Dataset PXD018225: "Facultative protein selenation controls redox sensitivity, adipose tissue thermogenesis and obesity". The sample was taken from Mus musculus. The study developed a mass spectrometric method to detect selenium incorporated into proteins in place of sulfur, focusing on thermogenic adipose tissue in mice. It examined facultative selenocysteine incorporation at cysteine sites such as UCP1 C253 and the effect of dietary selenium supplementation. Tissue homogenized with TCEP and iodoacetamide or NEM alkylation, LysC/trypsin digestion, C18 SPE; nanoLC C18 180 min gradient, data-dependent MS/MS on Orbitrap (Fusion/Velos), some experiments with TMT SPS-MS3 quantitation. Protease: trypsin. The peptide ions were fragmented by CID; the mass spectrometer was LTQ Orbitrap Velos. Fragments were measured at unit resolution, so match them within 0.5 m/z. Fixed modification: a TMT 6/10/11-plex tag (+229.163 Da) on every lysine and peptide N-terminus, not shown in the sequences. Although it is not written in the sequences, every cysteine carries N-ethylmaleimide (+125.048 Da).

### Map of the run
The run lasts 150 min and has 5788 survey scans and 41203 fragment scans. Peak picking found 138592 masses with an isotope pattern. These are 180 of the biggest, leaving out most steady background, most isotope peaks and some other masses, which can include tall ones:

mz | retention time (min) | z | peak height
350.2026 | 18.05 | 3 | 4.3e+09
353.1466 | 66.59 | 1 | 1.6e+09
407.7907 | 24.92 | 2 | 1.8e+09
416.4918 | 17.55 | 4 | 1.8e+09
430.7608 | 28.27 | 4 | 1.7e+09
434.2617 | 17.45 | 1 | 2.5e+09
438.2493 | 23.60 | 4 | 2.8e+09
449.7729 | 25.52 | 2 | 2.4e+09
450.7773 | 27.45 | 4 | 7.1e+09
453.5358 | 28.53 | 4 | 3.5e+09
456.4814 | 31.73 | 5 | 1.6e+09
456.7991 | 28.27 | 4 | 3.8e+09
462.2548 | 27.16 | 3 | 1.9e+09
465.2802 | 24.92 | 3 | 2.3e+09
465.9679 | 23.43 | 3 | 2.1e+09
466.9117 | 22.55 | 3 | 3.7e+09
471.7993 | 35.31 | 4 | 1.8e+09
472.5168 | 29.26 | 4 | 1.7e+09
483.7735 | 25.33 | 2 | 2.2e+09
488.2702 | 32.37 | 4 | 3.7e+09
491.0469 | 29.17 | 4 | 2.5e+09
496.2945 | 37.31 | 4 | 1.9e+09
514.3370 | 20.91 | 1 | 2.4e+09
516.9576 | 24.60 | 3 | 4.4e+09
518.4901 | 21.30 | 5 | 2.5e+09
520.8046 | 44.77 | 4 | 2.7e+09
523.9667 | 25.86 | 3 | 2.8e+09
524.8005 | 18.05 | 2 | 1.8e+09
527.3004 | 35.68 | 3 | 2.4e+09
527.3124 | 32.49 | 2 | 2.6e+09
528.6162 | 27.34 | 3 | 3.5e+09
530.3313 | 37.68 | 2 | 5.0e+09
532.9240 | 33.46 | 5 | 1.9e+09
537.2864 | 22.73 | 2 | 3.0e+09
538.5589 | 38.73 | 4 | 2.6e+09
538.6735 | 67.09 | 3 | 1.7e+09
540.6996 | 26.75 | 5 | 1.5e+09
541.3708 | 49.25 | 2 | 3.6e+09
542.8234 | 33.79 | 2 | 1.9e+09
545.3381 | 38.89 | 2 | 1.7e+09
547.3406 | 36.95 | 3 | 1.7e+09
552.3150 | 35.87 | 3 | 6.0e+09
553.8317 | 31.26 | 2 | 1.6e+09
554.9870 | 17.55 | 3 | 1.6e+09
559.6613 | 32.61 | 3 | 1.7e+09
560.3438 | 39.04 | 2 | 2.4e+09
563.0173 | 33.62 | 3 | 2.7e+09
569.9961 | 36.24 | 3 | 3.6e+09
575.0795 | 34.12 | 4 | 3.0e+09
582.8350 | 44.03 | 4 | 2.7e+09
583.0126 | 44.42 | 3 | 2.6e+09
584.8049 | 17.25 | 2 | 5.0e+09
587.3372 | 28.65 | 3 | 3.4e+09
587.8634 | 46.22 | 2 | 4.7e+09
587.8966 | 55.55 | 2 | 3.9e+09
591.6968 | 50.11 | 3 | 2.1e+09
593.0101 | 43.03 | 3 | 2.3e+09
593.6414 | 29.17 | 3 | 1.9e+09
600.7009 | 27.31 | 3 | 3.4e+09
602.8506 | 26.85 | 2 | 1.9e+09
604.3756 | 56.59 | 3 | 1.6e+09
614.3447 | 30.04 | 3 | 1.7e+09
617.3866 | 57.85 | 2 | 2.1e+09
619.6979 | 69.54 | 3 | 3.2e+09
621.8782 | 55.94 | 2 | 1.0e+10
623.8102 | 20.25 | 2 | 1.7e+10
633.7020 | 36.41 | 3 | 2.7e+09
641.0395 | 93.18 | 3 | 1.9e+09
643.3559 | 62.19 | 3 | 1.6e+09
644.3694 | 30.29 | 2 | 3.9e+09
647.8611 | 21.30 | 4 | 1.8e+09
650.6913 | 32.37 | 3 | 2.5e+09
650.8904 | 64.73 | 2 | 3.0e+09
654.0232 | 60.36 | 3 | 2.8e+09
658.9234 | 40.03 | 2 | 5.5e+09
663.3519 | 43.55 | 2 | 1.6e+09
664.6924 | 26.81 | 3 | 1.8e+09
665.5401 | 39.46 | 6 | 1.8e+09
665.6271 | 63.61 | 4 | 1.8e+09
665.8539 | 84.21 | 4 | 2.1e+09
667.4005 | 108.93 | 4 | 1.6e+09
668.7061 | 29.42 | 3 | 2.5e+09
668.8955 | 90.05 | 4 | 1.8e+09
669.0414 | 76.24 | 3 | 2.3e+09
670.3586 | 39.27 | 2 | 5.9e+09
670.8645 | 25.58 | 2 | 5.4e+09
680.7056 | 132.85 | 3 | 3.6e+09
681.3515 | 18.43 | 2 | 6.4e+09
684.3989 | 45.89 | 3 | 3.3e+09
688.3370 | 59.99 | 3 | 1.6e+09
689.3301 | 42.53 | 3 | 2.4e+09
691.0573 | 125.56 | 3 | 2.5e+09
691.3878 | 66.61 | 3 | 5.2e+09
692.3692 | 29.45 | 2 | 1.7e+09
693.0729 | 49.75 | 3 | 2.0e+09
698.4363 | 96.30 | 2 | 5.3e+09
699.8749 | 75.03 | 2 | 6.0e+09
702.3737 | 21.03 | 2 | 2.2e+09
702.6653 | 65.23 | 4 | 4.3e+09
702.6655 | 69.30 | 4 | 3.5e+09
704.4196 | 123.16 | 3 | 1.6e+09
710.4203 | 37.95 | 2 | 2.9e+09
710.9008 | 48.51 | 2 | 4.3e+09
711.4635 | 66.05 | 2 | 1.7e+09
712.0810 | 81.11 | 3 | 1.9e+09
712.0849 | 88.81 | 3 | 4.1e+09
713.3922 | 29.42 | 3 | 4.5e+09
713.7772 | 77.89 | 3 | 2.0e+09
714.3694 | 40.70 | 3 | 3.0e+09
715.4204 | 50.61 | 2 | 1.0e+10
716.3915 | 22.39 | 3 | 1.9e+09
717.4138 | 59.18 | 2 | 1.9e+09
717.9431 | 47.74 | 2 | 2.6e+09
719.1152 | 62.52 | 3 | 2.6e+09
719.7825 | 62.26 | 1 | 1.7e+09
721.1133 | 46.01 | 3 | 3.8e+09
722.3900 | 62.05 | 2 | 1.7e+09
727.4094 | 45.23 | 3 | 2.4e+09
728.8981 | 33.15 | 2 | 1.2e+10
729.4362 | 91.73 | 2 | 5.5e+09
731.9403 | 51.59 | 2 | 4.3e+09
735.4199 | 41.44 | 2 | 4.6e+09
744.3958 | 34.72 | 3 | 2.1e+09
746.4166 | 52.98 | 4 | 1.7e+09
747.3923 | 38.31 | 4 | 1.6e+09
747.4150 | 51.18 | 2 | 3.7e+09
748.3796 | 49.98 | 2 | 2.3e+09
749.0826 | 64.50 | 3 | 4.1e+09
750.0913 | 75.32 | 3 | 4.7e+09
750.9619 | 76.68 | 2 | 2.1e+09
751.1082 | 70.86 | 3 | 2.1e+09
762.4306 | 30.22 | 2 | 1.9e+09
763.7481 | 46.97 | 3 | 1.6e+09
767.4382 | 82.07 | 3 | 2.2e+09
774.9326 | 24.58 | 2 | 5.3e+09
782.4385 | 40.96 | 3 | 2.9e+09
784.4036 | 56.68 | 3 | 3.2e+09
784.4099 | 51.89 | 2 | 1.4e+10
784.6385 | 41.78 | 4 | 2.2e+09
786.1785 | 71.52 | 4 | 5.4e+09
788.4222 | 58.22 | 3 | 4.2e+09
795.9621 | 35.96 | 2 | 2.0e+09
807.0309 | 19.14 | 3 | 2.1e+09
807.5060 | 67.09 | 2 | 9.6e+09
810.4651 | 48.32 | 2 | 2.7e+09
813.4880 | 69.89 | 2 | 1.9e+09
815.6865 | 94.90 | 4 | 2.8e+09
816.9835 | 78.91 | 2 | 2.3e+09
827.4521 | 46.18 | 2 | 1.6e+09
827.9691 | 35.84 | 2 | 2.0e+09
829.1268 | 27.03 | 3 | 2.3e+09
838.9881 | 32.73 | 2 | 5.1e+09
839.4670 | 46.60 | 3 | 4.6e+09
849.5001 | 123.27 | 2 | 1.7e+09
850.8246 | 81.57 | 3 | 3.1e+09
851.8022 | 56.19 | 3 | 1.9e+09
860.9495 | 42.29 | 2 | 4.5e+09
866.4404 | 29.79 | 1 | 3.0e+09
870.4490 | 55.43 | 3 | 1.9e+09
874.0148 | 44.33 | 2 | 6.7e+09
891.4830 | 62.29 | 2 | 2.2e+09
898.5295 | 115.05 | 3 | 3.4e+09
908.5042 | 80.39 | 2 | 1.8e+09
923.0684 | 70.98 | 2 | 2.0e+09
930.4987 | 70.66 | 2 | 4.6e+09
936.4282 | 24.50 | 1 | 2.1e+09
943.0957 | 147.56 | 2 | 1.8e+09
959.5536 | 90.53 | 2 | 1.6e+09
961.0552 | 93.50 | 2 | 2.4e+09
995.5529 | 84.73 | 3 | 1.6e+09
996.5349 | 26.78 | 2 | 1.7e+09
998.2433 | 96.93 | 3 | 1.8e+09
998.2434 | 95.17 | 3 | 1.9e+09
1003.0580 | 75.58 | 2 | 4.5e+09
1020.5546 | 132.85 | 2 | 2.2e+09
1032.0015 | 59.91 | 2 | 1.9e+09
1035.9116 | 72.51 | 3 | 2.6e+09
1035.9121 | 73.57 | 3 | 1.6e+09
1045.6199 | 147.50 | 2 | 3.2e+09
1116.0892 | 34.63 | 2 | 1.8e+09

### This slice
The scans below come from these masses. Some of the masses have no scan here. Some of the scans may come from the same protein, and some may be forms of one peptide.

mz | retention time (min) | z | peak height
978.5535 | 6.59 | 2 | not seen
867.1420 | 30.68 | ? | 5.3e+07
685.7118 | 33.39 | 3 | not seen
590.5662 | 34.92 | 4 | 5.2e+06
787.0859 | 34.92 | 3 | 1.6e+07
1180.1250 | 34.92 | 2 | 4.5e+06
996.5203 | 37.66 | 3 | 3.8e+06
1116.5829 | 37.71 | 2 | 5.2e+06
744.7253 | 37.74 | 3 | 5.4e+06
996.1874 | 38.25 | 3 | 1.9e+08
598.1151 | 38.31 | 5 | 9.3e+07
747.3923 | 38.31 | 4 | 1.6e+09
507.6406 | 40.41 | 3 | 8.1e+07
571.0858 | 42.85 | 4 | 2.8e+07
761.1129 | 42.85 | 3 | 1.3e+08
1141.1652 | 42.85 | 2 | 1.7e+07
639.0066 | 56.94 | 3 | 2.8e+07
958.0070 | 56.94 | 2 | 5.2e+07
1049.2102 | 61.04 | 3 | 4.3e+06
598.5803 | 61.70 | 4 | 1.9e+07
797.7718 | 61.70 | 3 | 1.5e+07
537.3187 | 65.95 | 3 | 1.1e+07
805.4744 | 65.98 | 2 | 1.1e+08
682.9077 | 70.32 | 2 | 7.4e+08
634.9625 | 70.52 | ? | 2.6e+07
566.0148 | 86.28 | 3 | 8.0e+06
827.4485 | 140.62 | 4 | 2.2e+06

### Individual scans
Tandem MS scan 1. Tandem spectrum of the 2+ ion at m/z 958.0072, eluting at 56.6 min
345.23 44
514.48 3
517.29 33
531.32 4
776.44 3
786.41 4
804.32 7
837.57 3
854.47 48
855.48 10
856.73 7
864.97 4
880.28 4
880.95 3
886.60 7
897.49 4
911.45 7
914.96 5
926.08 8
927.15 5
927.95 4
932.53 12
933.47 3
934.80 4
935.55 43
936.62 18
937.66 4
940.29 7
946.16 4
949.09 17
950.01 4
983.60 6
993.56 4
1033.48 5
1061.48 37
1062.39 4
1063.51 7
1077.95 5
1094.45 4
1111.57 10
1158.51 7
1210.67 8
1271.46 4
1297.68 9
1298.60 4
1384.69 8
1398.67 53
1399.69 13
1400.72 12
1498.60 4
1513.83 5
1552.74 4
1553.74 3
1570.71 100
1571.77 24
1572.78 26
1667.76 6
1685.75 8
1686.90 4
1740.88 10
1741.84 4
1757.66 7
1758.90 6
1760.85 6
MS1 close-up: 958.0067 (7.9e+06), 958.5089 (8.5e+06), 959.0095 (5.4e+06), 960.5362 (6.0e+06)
Interpreted peaks: y4 = 531.32, y7 +PLL = 854.47, y8 +E = 983.60, y9 +Q = 1111.57, y10 +V = 1210.67, y11 +S = 1297.68, y12 +T = 1398.67, y13 +D = 1513.83, y14 +G = 1570.71, b1 +N[Deamidated] = 345.23, b3 +GD = 517.29, b6 +TSV = 804.32, b7 +Q = 932.53, b8 +E = 1061.48, b9 +P = 1158.51, b10 +L = 1271.46, b11 +L = 1384.69, b12 +N = 1498.60, b14 +LE = 1740.88, y14-H2O = 1552.74, b6-H2O = 786.41, a6 = 776.44, a8 = 1033.48, parent-H2O²⁺ = 949.09, y7+i = 855.48, b7+i = 933.47, b8+i = 1062.39, y11+i = 1298.60, y12+i = 1399.69, y14+i = 1571.77, b14+i = 1741.84
Candidates, best first:
1. N[Deamidated]GDTSVQEPLLNLER - 0.99

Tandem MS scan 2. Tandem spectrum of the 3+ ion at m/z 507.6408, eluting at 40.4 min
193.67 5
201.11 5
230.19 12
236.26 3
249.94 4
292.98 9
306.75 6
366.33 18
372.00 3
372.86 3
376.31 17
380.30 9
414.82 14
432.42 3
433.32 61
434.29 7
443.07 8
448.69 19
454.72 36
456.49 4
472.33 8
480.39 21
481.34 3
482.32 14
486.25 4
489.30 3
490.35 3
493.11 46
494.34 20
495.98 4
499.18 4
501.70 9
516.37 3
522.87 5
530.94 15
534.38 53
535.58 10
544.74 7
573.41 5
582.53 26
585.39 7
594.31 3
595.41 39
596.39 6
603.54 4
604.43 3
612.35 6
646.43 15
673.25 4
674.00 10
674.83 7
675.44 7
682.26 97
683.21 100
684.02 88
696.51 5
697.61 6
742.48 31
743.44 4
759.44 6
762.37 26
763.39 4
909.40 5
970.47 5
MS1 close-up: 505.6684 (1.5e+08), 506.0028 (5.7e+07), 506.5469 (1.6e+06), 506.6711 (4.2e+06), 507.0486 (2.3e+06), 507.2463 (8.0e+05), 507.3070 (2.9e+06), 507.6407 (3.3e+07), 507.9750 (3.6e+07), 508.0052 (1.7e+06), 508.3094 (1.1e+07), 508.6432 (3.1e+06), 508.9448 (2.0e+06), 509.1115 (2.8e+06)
Interpreted peaks: y1 +K = 376.31, y2 +G = 433.32, y3 +T = 534.38, y4 +C = 762.37, y5 +F = 909.40, b3 +RLL = 612.35, b4 +F = 759.44, b4²⁺ = 380.30, b7²⁺ +CTG = 573.41, y3-H2O = 516.37, b2-NH3 = 482.32, b3-NH3 = 595.41, parent-H2O³⁺ = 501.70, y2+i = 434.29, b3-NH3+i = 596.39, y4+i = 763.39
Candidates, best first:
1. RLLFCTGK - 0.50
2. RLIFCTGK - 0.50

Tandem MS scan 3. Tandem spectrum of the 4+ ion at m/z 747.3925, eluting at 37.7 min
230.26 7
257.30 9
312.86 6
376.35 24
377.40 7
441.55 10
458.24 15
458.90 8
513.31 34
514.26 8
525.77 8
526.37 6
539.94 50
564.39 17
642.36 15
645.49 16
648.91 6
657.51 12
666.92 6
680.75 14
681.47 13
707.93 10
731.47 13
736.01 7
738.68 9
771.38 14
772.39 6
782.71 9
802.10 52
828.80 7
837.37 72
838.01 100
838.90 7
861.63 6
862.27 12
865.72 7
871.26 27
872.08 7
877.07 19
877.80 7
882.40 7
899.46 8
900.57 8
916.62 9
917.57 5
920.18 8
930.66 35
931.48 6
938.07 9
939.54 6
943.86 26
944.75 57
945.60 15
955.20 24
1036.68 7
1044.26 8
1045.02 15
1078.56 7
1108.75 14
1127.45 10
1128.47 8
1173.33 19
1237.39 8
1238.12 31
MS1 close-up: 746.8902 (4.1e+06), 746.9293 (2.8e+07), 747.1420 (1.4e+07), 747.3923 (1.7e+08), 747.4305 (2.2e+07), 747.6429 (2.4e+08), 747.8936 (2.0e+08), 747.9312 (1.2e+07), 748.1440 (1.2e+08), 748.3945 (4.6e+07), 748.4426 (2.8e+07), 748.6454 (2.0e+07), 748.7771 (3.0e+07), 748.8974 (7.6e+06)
Interpreted peaks: y1 +K = 376.35, y2 +H = 513.31, y2²⁺ = 257.30, y3 +E = 642.36, y4 +E = 771.38, y5 +Q = 899.46, y6 +C = 1127.45, y6²⁺ = 564.39, y7²⁺ +W = 657.51, y13²⁺ = 955.20, y14²⁺ +Y = 1036.68, y17³⁺ +AQK = 877.07, b4²⁺ = 458.24, b5 +Y = 1078.56, b5²⁺ = 539.94, b7²⁺ +PN = 645.49, b8²⁺ +A = 680.75, b10²⁺ +EL = 802.10, b11²⁺ +A = 837.37, b12²⁺ +W = 930.66, b13²⁺ +C = 1045.02, b14²⁺ +Q = 1108.75, b15²⁺ +E = 1173.33, b16²⁺ +E = 1237.39, y5-NH3 = 882.40, y1+i = 377.40, y2+i = 514.26, y4+i = 772.39, y6+i = 1128.47
Candidates, best first:
1. EAQKYPNAELAWCQEEHK - 0.99

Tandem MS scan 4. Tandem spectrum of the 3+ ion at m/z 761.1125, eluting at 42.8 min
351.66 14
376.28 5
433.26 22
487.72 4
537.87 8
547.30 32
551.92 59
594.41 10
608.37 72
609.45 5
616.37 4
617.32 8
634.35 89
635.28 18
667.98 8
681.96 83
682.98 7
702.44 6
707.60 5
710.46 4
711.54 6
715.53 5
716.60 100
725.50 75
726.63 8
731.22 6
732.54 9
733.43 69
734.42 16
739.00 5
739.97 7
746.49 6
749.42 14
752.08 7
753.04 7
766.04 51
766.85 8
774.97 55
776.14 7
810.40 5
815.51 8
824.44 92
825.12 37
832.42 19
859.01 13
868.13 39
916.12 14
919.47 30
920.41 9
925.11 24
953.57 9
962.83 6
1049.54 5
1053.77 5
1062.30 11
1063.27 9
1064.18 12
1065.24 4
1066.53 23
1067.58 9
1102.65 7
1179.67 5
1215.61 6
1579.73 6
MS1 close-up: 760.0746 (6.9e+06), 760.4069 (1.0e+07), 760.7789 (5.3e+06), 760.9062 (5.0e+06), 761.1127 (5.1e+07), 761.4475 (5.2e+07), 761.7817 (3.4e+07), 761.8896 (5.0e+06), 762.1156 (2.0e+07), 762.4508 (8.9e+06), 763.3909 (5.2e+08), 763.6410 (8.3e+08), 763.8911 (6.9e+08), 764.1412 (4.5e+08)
Interpreted peaks: y1 +K = 376.28, y2 +G = 433.26, y3 +N = 547.30, y4 +S = 634.35, y5 +V = 733.43, y6 +V = 832.42, y7 +S = 919.47, y8 +F = 1066.53, y9 +I = 1179.67, y13 = 1579.73, b2 +KD = 702.44, b2²⁺ = 351.66, b5²⁺ +NTG = 487.72, b6 +Q = 1102.65, b6²⁺ = 551.92, b7 +I = 1215.61, b7²⁺ = 608.37, b8²⁺ +F = 681.96, b9²⁺ +S = 725.50, b10²⁺ +V = 774.97, b11²⁺ +V = 824.44, b12²⁺ +S = 868.13, b13²⁺ +N = 925.11, b14²⁺ +G = 953.57, y4-H2O = 616.37, y4-NH3 = 617.32, y5-H2O = 715.53, y8-NH3 = 1049.54, b9-H2O²⁺ = 716.60, b10-H2O²⁺ = 766.04, b12-H2O²⁺ = 859.01, b13-H2O²⁺ = 916.12, b11-H2O²⁺ or y6-NH3 = 815.51, y4+i = 635.28, y5+i = 734.42, y7+i = 920.41, y8+i = 1067.58
Candidates, best first:
1. KDNTGQIFSVVSNGK - 0.99

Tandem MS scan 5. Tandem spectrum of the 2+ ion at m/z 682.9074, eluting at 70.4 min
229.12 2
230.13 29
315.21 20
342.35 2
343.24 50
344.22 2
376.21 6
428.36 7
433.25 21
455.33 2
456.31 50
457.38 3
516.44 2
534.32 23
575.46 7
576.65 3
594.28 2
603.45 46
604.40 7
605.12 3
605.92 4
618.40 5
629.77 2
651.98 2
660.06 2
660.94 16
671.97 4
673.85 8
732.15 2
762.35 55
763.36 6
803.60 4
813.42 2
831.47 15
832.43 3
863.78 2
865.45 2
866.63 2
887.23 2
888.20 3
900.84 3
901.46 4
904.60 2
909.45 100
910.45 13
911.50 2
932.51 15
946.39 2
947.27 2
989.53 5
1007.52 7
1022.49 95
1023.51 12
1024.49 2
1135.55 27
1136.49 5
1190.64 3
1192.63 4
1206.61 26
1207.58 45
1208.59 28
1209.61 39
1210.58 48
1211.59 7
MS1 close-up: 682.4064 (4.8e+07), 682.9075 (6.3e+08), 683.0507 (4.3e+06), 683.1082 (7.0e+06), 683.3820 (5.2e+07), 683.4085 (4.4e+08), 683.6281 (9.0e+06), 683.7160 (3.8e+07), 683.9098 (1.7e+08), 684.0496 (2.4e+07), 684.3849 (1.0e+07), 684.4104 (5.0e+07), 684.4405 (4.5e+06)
Interpreted peaks: y1 +K = 376.21, y2 +G = 433.25, y3 +T = 534.32, y4 +C = 762.35, y5 +F = 909.45, y6 +L = 1022.49, b1 +L = 343.24, b2 +L = 456.31, b3 +F = 603.45, b4 +C = 831.47, b5 +T = 932.51, b6 +G = 989.53, b4-H2O = 813.42, a1 = 315.21, a2 = 428.36, a3 = 575.46, parent-H2O²⁺ = 673.85, b2+i = 457.38, b3+i = 604.40, y4+i = 763.36, b4+i = 832.43, y5+i = 910.45, y6+i = 1023.51
Candidates, best first:
1. LLFCTGK - 0.50
2. LIFCTGK - 0.50

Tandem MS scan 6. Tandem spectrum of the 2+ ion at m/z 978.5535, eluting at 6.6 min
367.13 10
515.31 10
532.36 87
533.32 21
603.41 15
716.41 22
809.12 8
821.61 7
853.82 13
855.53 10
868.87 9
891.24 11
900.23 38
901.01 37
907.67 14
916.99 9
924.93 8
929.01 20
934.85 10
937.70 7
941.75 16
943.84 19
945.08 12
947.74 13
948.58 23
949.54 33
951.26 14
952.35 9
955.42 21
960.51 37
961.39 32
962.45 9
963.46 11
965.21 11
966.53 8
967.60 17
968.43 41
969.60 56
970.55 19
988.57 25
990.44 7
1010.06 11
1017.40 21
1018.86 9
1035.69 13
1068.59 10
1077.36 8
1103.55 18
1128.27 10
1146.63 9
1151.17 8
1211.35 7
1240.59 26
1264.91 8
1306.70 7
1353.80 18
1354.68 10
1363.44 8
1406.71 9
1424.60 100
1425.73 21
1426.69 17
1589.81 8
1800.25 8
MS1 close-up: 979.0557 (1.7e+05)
Interpreted peaks: y2 +KR = 532.36, y6 = 988.57, y7 +D = 1103.55, y8 +H = 1240.59, y9 +L = 1353.80, y11 +HV = 1589.81, b1 +H = 367.13, b3 +HV = 603.41, b4 +L = 716.41, b6 +HD = 968.43, b10 = 1424.60, y2-NH3 = 515.31, b10-H2O = 1406.71, a7 = 1068.59, parent-H2O²⁺ = 969.60, y2+i = 533.32, y9+i = 1354.68, b10+i = 1425.73
Candidates, best first:
1. HHVLHDQNVDKR - 0.99

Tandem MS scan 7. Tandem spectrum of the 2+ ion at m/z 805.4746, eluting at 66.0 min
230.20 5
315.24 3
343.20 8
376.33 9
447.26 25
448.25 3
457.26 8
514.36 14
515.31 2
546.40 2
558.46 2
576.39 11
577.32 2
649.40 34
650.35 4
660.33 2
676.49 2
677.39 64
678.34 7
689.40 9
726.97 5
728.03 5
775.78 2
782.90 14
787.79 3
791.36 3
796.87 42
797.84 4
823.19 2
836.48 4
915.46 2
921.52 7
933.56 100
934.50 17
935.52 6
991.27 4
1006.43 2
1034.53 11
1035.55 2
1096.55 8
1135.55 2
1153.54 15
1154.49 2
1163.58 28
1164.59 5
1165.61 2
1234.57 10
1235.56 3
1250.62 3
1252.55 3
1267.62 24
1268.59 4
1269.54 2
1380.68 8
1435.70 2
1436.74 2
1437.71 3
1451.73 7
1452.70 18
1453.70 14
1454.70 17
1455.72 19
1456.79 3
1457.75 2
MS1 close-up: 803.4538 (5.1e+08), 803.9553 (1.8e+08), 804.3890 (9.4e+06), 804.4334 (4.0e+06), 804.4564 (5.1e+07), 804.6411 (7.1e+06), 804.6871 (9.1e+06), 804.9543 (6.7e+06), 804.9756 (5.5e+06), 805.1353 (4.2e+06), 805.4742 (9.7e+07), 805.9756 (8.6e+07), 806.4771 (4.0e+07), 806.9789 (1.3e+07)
Interpreted peaks: y1 +K = 376.33, y2 +A = 447.26, y3 +E = 576.39, y4 +L = 689.40, y5 +F = 836.48, y6 +P = 933.56, y7 +Y = 1096.55, y8 +G = 1153.54, y9 +N = 1267.62, b1 +L = 343.20, b2 +N = 457.26, b3 +G = 514.36, b4 +Y = 677.39, b6 +PF = 921.52, b7 +L = 1034.53, b8 +E = 1163.58, b9 +A = 1234.57, y6-H2O = 915.46, y9-NH3 = 1250.62, b4-NH3 = 660.33, a1 = 315.24, a4 = 649.40, parent-H2O²⁺ = 796.87, y2+i = 448.25, b3+i = 515.31, b4+i = 678.34, y6+i = 934.50, b7+i = 1035.55, y8+i = 1154.49, b8+i = 1164.59, b9+i = 1235.56, y9+i = 1268.59
Candidates, best first:
1. LNGYPFLEAK - 0.99

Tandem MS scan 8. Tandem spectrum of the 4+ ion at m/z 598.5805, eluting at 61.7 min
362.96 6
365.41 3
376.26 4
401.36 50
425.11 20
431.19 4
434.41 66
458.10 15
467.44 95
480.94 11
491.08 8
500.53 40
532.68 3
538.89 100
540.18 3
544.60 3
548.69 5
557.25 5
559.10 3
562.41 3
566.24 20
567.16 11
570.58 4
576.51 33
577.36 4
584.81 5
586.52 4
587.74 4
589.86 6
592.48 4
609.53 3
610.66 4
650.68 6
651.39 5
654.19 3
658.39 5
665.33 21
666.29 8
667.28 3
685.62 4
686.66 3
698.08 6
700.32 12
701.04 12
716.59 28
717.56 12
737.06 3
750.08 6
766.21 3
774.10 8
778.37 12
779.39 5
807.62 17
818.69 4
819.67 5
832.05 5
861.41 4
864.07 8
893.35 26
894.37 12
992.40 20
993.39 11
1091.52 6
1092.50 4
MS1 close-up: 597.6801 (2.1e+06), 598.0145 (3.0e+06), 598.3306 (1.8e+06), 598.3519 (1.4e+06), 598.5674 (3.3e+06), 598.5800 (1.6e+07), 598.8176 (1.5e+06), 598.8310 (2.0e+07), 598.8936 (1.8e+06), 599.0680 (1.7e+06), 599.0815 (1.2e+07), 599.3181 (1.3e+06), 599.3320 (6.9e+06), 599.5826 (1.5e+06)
Interpreted peaks: y3 +CYR = 566.24, y4 +V = 665.33, y5 +L = 778.37, y6 +D = 893.35, y7 +V = 992.40, y8 +V = 1091.52, y11²⁺ +KDV = 832.05, b7³⁺ = 434.41, b8²⁺ +V = 700.32, b8³⁺ = 467.44, b9²⁺ +V = 750.08, b9³⁺ = 500.53, b10²⁺ +D = 807.62, b10³⁺ = 538.89, b11²⁺ +L = 864.07, b11³⁺ = 576.51, y4+i = 666.29, y5+i = 779.39, y6+i = 894.37, y7+i = 993.39, y8+i = 1092.50
Candidates, best first:
1. NTFHKDVVVDLVCYR - 0.99

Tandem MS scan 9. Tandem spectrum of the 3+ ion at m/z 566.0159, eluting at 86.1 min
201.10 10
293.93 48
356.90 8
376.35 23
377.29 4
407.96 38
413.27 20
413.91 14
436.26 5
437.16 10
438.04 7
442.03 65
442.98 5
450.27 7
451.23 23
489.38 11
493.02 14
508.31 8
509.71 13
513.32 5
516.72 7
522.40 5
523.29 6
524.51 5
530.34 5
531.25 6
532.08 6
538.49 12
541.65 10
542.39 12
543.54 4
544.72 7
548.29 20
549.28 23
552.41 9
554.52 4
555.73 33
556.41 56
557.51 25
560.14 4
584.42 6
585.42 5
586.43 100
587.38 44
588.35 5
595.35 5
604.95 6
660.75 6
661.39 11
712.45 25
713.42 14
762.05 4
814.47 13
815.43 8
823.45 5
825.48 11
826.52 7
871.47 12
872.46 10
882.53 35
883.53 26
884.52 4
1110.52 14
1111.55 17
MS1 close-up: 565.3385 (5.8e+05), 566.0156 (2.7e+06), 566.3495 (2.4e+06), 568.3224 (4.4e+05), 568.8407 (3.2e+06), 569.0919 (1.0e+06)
Interpreted peaks: y1 +K = 376.35, y2 +I = 489.38, y3 +P = 586.43, y3²⁺ = 293.93, y4 +C = 814.47, y4²⁺ = 407.96, y5 +G = 871.47, y5²⁺ = 436.26, y6²⁺ +L = 493.02, b3 +AVL = 513.32, b4 +A = 584.42, b5 +Q = 712.45, b5²⁺ = 356.90, b6 +L = 825.48, b6²⁺ = 413.27, b7 +G = 882.53, b7²⁺ = 442.03, b8 +C = 1110.52, b8²⁺ = 555.73, b9-H2O²⁺ = 595.35, y1+i = 377.29, y3+i = 587.38, b5+i = 713.42, y4+i = 815.43, b6+i = 826.52
Candidates, best first:
1. AVLAQLGCPIK - 0.99

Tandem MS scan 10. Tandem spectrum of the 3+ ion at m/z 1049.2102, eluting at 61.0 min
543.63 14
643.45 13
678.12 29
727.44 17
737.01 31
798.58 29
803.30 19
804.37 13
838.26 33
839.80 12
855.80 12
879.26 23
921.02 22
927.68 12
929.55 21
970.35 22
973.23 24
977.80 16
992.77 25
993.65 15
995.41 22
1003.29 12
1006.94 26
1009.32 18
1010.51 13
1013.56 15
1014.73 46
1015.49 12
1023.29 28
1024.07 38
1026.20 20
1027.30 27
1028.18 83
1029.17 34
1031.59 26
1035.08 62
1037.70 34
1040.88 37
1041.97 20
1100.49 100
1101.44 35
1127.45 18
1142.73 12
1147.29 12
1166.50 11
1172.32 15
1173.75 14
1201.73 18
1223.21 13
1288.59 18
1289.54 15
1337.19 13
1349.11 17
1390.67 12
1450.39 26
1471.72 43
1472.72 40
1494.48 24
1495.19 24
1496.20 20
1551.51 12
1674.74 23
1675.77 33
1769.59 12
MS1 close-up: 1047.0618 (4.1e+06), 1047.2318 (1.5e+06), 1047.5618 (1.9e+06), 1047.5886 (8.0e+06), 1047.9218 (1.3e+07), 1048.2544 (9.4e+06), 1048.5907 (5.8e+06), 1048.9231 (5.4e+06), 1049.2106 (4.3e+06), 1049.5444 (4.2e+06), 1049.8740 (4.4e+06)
Interpreted peaks: y8 = 803.30, y11 +PTV = 1100.49, y13 +ST = 1288.59, y17 = 1674.74, y17²⁺ = 838.26, b8²⁺ = 643.45, b10 +SV = 1471.72, b14²⁺ = 929.55, b15²⁺ +S = 973.23, b19²⁺ = 1172.32, b23²⁺ = 1337.19, b16-H2O²⁺ = 1014.73, b4-NH3 or b10-H2O²⁺ = 727.44, y12 or y23²⁺ = 1201.73, y11+i = 1101.44, y13+i = 1289.54, b10+i = 1472.72
Candidates, best first:
1. RQDDLISCSVPSTTSTPTVTSAAGLQR - 0.90

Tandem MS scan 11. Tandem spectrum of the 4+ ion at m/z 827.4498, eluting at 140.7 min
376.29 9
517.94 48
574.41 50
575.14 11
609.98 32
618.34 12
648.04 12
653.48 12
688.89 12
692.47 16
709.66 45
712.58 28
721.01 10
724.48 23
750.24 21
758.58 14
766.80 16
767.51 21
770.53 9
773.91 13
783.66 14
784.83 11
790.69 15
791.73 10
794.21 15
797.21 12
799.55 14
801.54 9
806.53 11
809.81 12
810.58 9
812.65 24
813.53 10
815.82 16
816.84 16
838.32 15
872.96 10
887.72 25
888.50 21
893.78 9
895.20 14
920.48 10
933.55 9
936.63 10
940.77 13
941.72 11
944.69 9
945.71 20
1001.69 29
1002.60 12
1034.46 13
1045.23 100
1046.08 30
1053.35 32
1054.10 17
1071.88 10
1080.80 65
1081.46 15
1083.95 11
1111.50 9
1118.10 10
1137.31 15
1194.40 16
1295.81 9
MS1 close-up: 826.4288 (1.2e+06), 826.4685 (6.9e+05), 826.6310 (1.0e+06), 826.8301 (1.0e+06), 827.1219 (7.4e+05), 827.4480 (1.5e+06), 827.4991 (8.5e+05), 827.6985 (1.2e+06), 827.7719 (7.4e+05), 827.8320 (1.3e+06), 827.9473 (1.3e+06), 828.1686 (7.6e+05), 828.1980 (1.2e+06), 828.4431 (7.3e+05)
Interpreted peaks: y13²⁺ = 709.66, y16²⁺ +QLD = 887.72, y17²⁺ +C = 1001.69, y18²⁺ +S = 1045.23, y19²⁺ +A = 1080.80, y19³⁺ = 721.01, y20²⁺ +L = 1137.31, y21²⁺ +N = 1194.40, b4 = 692.47, b6 +EV = 920.48, b7 +N = 1034.46, b7²⁺ = 517.94, b8²⁺ +L = 574.41, b9²⁺ +A = 609.98, b10²⁺ +S = 653.48, b14²⁺ = 945.71, b14-H2O²⁺ or b23³⁺ = 936.63
Candidates, best first:
1. HPLDEVNLASCQLDPAGLHTLMPVLLR - 0.90

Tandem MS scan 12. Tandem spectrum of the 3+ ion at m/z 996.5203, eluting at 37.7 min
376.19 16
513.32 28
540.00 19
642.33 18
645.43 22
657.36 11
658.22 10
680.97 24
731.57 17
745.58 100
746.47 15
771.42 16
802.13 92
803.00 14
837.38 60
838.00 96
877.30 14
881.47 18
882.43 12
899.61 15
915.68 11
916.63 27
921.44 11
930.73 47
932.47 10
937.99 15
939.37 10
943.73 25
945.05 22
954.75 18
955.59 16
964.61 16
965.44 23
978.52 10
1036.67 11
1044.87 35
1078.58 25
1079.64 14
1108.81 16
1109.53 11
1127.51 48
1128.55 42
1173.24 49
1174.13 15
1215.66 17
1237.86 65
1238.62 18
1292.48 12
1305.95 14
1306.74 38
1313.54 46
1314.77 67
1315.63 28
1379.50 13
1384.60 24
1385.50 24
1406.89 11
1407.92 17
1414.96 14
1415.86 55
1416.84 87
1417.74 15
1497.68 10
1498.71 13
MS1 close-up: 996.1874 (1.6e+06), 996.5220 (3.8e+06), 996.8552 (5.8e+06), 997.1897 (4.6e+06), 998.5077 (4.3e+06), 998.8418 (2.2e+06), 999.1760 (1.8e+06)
Interpreted peaks: y1 +K = 376.19, y2 +H = 513.32, y3 +E = 642.33, y4 +E = 771.42, y6 +CQ = 1127.51, y7 +W = 1313.54, y7²⁺ = 657.36, y8 +A = 1384.60, y9 +L = 1497.68, y14²⁺ = 1036.67, y17²⁺ +AQK = 1314.77, b5 = 1078.58, b5²⁺ = 540.00, b7²⁺ +PN = 645.43, b8²⁺ +A = 680.97, b9²⁺ +E = 745.58, b10²⁺ +L = 802.13, b11²⁺ +A = 837.38, b12²⁺ +W = 930.73, b13²⁺ +C = 1044.87, b14²⁺ +Q = 1108.81, b15²⁺ +E = 1173.24, b16²⁺ +E = 1237.86, y5-H2O = 881.47, b12-H2O²⁺ = 921.44, b5+i = 1079.64, y6+i = 1128.55, y8+i = 1385.50
Candidates, best first:
1. EAQKYPNAELAWCQEEHK isolated at M+1 - 0.99

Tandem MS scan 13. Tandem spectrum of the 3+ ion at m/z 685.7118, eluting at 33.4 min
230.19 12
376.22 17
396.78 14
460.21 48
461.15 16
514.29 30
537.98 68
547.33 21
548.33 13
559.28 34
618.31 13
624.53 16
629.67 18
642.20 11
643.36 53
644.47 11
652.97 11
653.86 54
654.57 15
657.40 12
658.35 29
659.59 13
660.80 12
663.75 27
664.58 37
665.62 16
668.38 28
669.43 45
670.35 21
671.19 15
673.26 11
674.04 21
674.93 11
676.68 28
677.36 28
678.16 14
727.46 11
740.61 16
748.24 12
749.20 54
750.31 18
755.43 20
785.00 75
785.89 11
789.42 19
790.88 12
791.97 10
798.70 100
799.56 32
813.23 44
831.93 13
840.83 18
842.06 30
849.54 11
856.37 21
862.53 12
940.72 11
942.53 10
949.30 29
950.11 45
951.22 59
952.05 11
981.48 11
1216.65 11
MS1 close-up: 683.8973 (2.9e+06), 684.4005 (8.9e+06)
Interpreted peaks: y1 +K = 376.22, y3 +GN = 547.33, y5 +IE = 789.42, y7²⁺ +RE = 537.98, y11²⁺ = 749.20, y12²⁺ +V = 798.70, y13²⁺ +D = 856.37, b2 +DD = 460.21, b3 +V = 559.28, b7 = 981.48, b13²⁺ = 840.83, y4-H2O = 658.35, b2+i = 461.15
Candidates, best first:
1. DDVPPLDREIEGNK - 0.99

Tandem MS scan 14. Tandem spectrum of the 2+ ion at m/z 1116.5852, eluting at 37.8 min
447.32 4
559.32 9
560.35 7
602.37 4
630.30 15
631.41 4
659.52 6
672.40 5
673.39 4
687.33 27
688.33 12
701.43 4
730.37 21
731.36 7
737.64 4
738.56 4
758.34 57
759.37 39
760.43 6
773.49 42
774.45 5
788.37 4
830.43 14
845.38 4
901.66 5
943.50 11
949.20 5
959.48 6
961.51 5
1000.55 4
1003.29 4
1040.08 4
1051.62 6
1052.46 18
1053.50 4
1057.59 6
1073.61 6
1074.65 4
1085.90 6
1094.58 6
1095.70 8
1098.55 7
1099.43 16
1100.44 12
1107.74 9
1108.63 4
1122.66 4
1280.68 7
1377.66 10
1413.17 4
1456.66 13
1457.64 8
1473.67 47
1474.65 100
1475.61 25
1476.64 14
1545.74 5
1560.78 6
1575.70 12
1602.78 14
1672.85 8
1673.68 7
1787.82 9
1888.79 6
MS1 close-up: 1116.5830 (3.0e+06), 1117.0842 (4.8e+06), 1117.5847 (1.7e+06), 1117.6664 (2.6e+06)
Interpreted peaks: y6 = 672.40, y9 +YQ[Deamidated]S = 1051.62, y10 +A = 1122.66, y12 +GT = 1280.68, y13 +P = 1377.66, y14 +P = 1474.65, y15 +A = 1545.74, y15²⁺ = 773.49, y16 +G = 1602.78, y18 +NA = 1787.82, y19 +T = 1888.79, b3 +NTN = 559.32, b4 +A = 630.30, b5 +G = 687.33, b6 +A = 758.34, b13 = 1473.67, b14 +S = 1560.78, a4 = 602.37, a6 = 730.37, b13-NH3 or y14-H2O = 1456.66, parent-H2O²⁺ = 1107.74, b4+i = 631.41, b5+i = 688.33, y14+i = 1475.61
Candidates, best first:
1. NTNAGAPPGTAYQ[Deamidated]SPLSLSR - 0.95

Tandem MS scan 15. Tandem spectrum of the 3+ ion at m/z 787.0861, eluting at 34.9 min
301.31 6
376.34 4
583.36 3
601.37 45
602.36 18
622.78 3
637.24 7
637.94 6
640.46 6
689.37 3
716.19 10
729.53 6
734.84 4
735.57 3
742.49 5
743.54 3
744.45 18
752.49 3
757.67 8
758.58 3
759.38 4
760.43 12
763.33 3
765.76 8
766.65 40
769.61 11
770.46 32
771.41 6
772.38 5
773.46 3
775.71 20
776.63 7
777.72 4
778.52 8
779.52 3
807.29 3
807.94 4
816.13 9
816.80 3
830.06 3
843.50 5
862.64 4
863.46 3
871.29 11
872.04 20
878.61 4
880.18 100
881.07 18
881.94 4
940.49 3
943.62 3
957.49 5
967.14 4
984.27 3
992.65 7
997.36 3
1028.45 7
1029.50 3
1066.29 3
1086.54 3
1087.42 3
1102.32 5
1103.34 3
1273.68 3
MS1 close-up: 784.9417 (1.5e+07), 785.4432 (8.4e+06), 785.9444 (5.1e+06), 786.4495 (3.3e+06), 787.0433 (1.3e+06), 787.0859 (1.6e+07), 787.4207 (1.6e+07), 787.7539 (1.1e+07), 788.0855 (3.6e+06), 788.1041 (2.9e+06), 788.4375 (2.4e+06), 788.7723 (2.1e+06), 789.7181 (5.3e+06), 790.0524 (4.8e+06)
Interpreted peaks: y1 +K = 376.34, y3 +PQ = 601.37, y4 +Q = 729.53, y5 +N = 843.50, y7 +EN = 1086.54, b4 = 640.46, b5 +E = 769.61, b8 +STA = 1028.45, b10 +NM = 1273.68, b13²⁺ +ENN = 816.13, b14²⁺ +Q = 880.18, b16²⁺ +PQ = 992.65, y3-H2O = 583.36, y3+i = 602.36, b8+i = 1029.50
Candidates, best first:
1. SPLIESTANMENNQPQK - 0.90

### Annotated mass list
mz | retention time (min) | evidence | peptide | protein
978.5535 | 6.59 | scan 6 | HHVLHDQNVDKR | Ogdh
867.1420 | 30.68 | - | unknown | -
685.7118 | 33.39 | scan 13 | DDVPPLDREIEGNK | Clcn5
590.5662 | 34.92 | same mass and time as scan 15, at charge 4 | SPLIESTANMENNQPQK | Ppp1r12a
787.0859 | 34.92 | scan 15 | SPLIESTANMENNQPQK | Ppp1r12a
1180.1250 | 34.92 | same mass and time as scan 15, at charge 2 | SPLIESTANMENNQPQK | Ppp1r12a
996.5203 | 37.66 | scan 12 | EAQKYPNAELAWCQEEHK isolated at M+1 | Ogdh
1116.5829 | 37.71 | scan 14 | NTNAGAPPGTAYQ[Deamidated]SPLSLSR | Ogdh
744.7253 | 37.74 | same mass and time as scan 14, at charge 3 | NTNAGAPPGTAYQ[Deamidated]SPLSLSR | Ogdh
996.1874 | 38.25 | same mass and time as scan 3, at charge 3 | EAQKYPNAELAWCQEEHK | Ogdh
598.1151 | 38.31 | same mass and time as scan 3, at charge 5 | EAQKYPNAELAWCQEEHK | Ogdh
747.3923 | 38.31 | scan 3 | EAQKYPNAELAWCQEEHK | Ogdh
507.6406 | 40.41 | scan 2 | RLLFCTGK (I or L uncertain) | Ogdh
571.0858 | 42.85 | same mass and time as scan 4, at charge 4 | KDNTGQIFSVVSNGK | Thbs1
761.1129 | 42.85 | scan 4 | KDNTGQIFSVVSNGK | Thbs1
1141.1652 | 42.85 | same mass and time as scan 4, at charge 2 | KDNTGQIFSVVSNGK | Thbs1
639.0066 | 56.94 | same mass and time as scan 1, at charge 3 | N[Deamidated]GDTSVQEPLLNLER | Mrps34
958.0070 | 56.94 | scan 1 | N[Deamidated]GDTSVQEPLLNLER | Mrps34
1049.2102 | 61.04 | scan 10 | RQDDLISCSVPSTTSTPTVTSAAGLQR | Ppp1r12a
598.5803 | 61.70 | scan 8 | NTFHKDVVVDLVCYR | Ogdh
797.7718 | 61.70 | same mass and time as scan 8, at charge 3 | NTFHKDVVVDLVCYR | Ogdh
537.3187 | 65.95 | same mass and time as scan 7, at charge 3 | LNGYPFLEAK | Clcn5
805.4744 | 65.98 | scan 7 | LNGYPFLEAK | Clcn5
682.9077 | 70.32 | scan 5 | LLFCTGK (I or L uncertain) | Ogdh
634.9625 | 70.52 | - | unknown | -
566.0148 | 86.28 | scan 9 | AVLAQLGCPIK | Nlrx1
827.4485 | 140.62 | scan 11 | HPLDEVNLASCQLDPAGLHTLMPVLLR | Nlrx1

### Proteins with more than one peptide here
- Scans 2, 3, 5, 6, 8, 12 and 14: 6 peptides of 2-oxoglutarate dehydrogenase complex component E1 (Ogdh, Q60597). These scans cover residues 82-101, 495-509, 687-698, 900-907 and 944-961 of its 1023 residues.
- Scans 7 and 13: 2 peptides of H(+)/Cl(-) exchange transporter 5 (Clcn5, Q9WVD4). These scans cover residues 44-57 and 634-643 of its 816 residues.
- Scans 9 and 11: 2 peptides of NLR family member X1 (Nlrx1, Q3TL44). These scans cover residues 637-647 and 725-751 of its 975 residues.
- Scans 10 and 15: 2 peptides of Protein phosphatase 1 regulatory subunit 12A (Ppp1r12a, Q9DBR7). These scans cover residues 299-315 and 558-584 of its 1029 residues.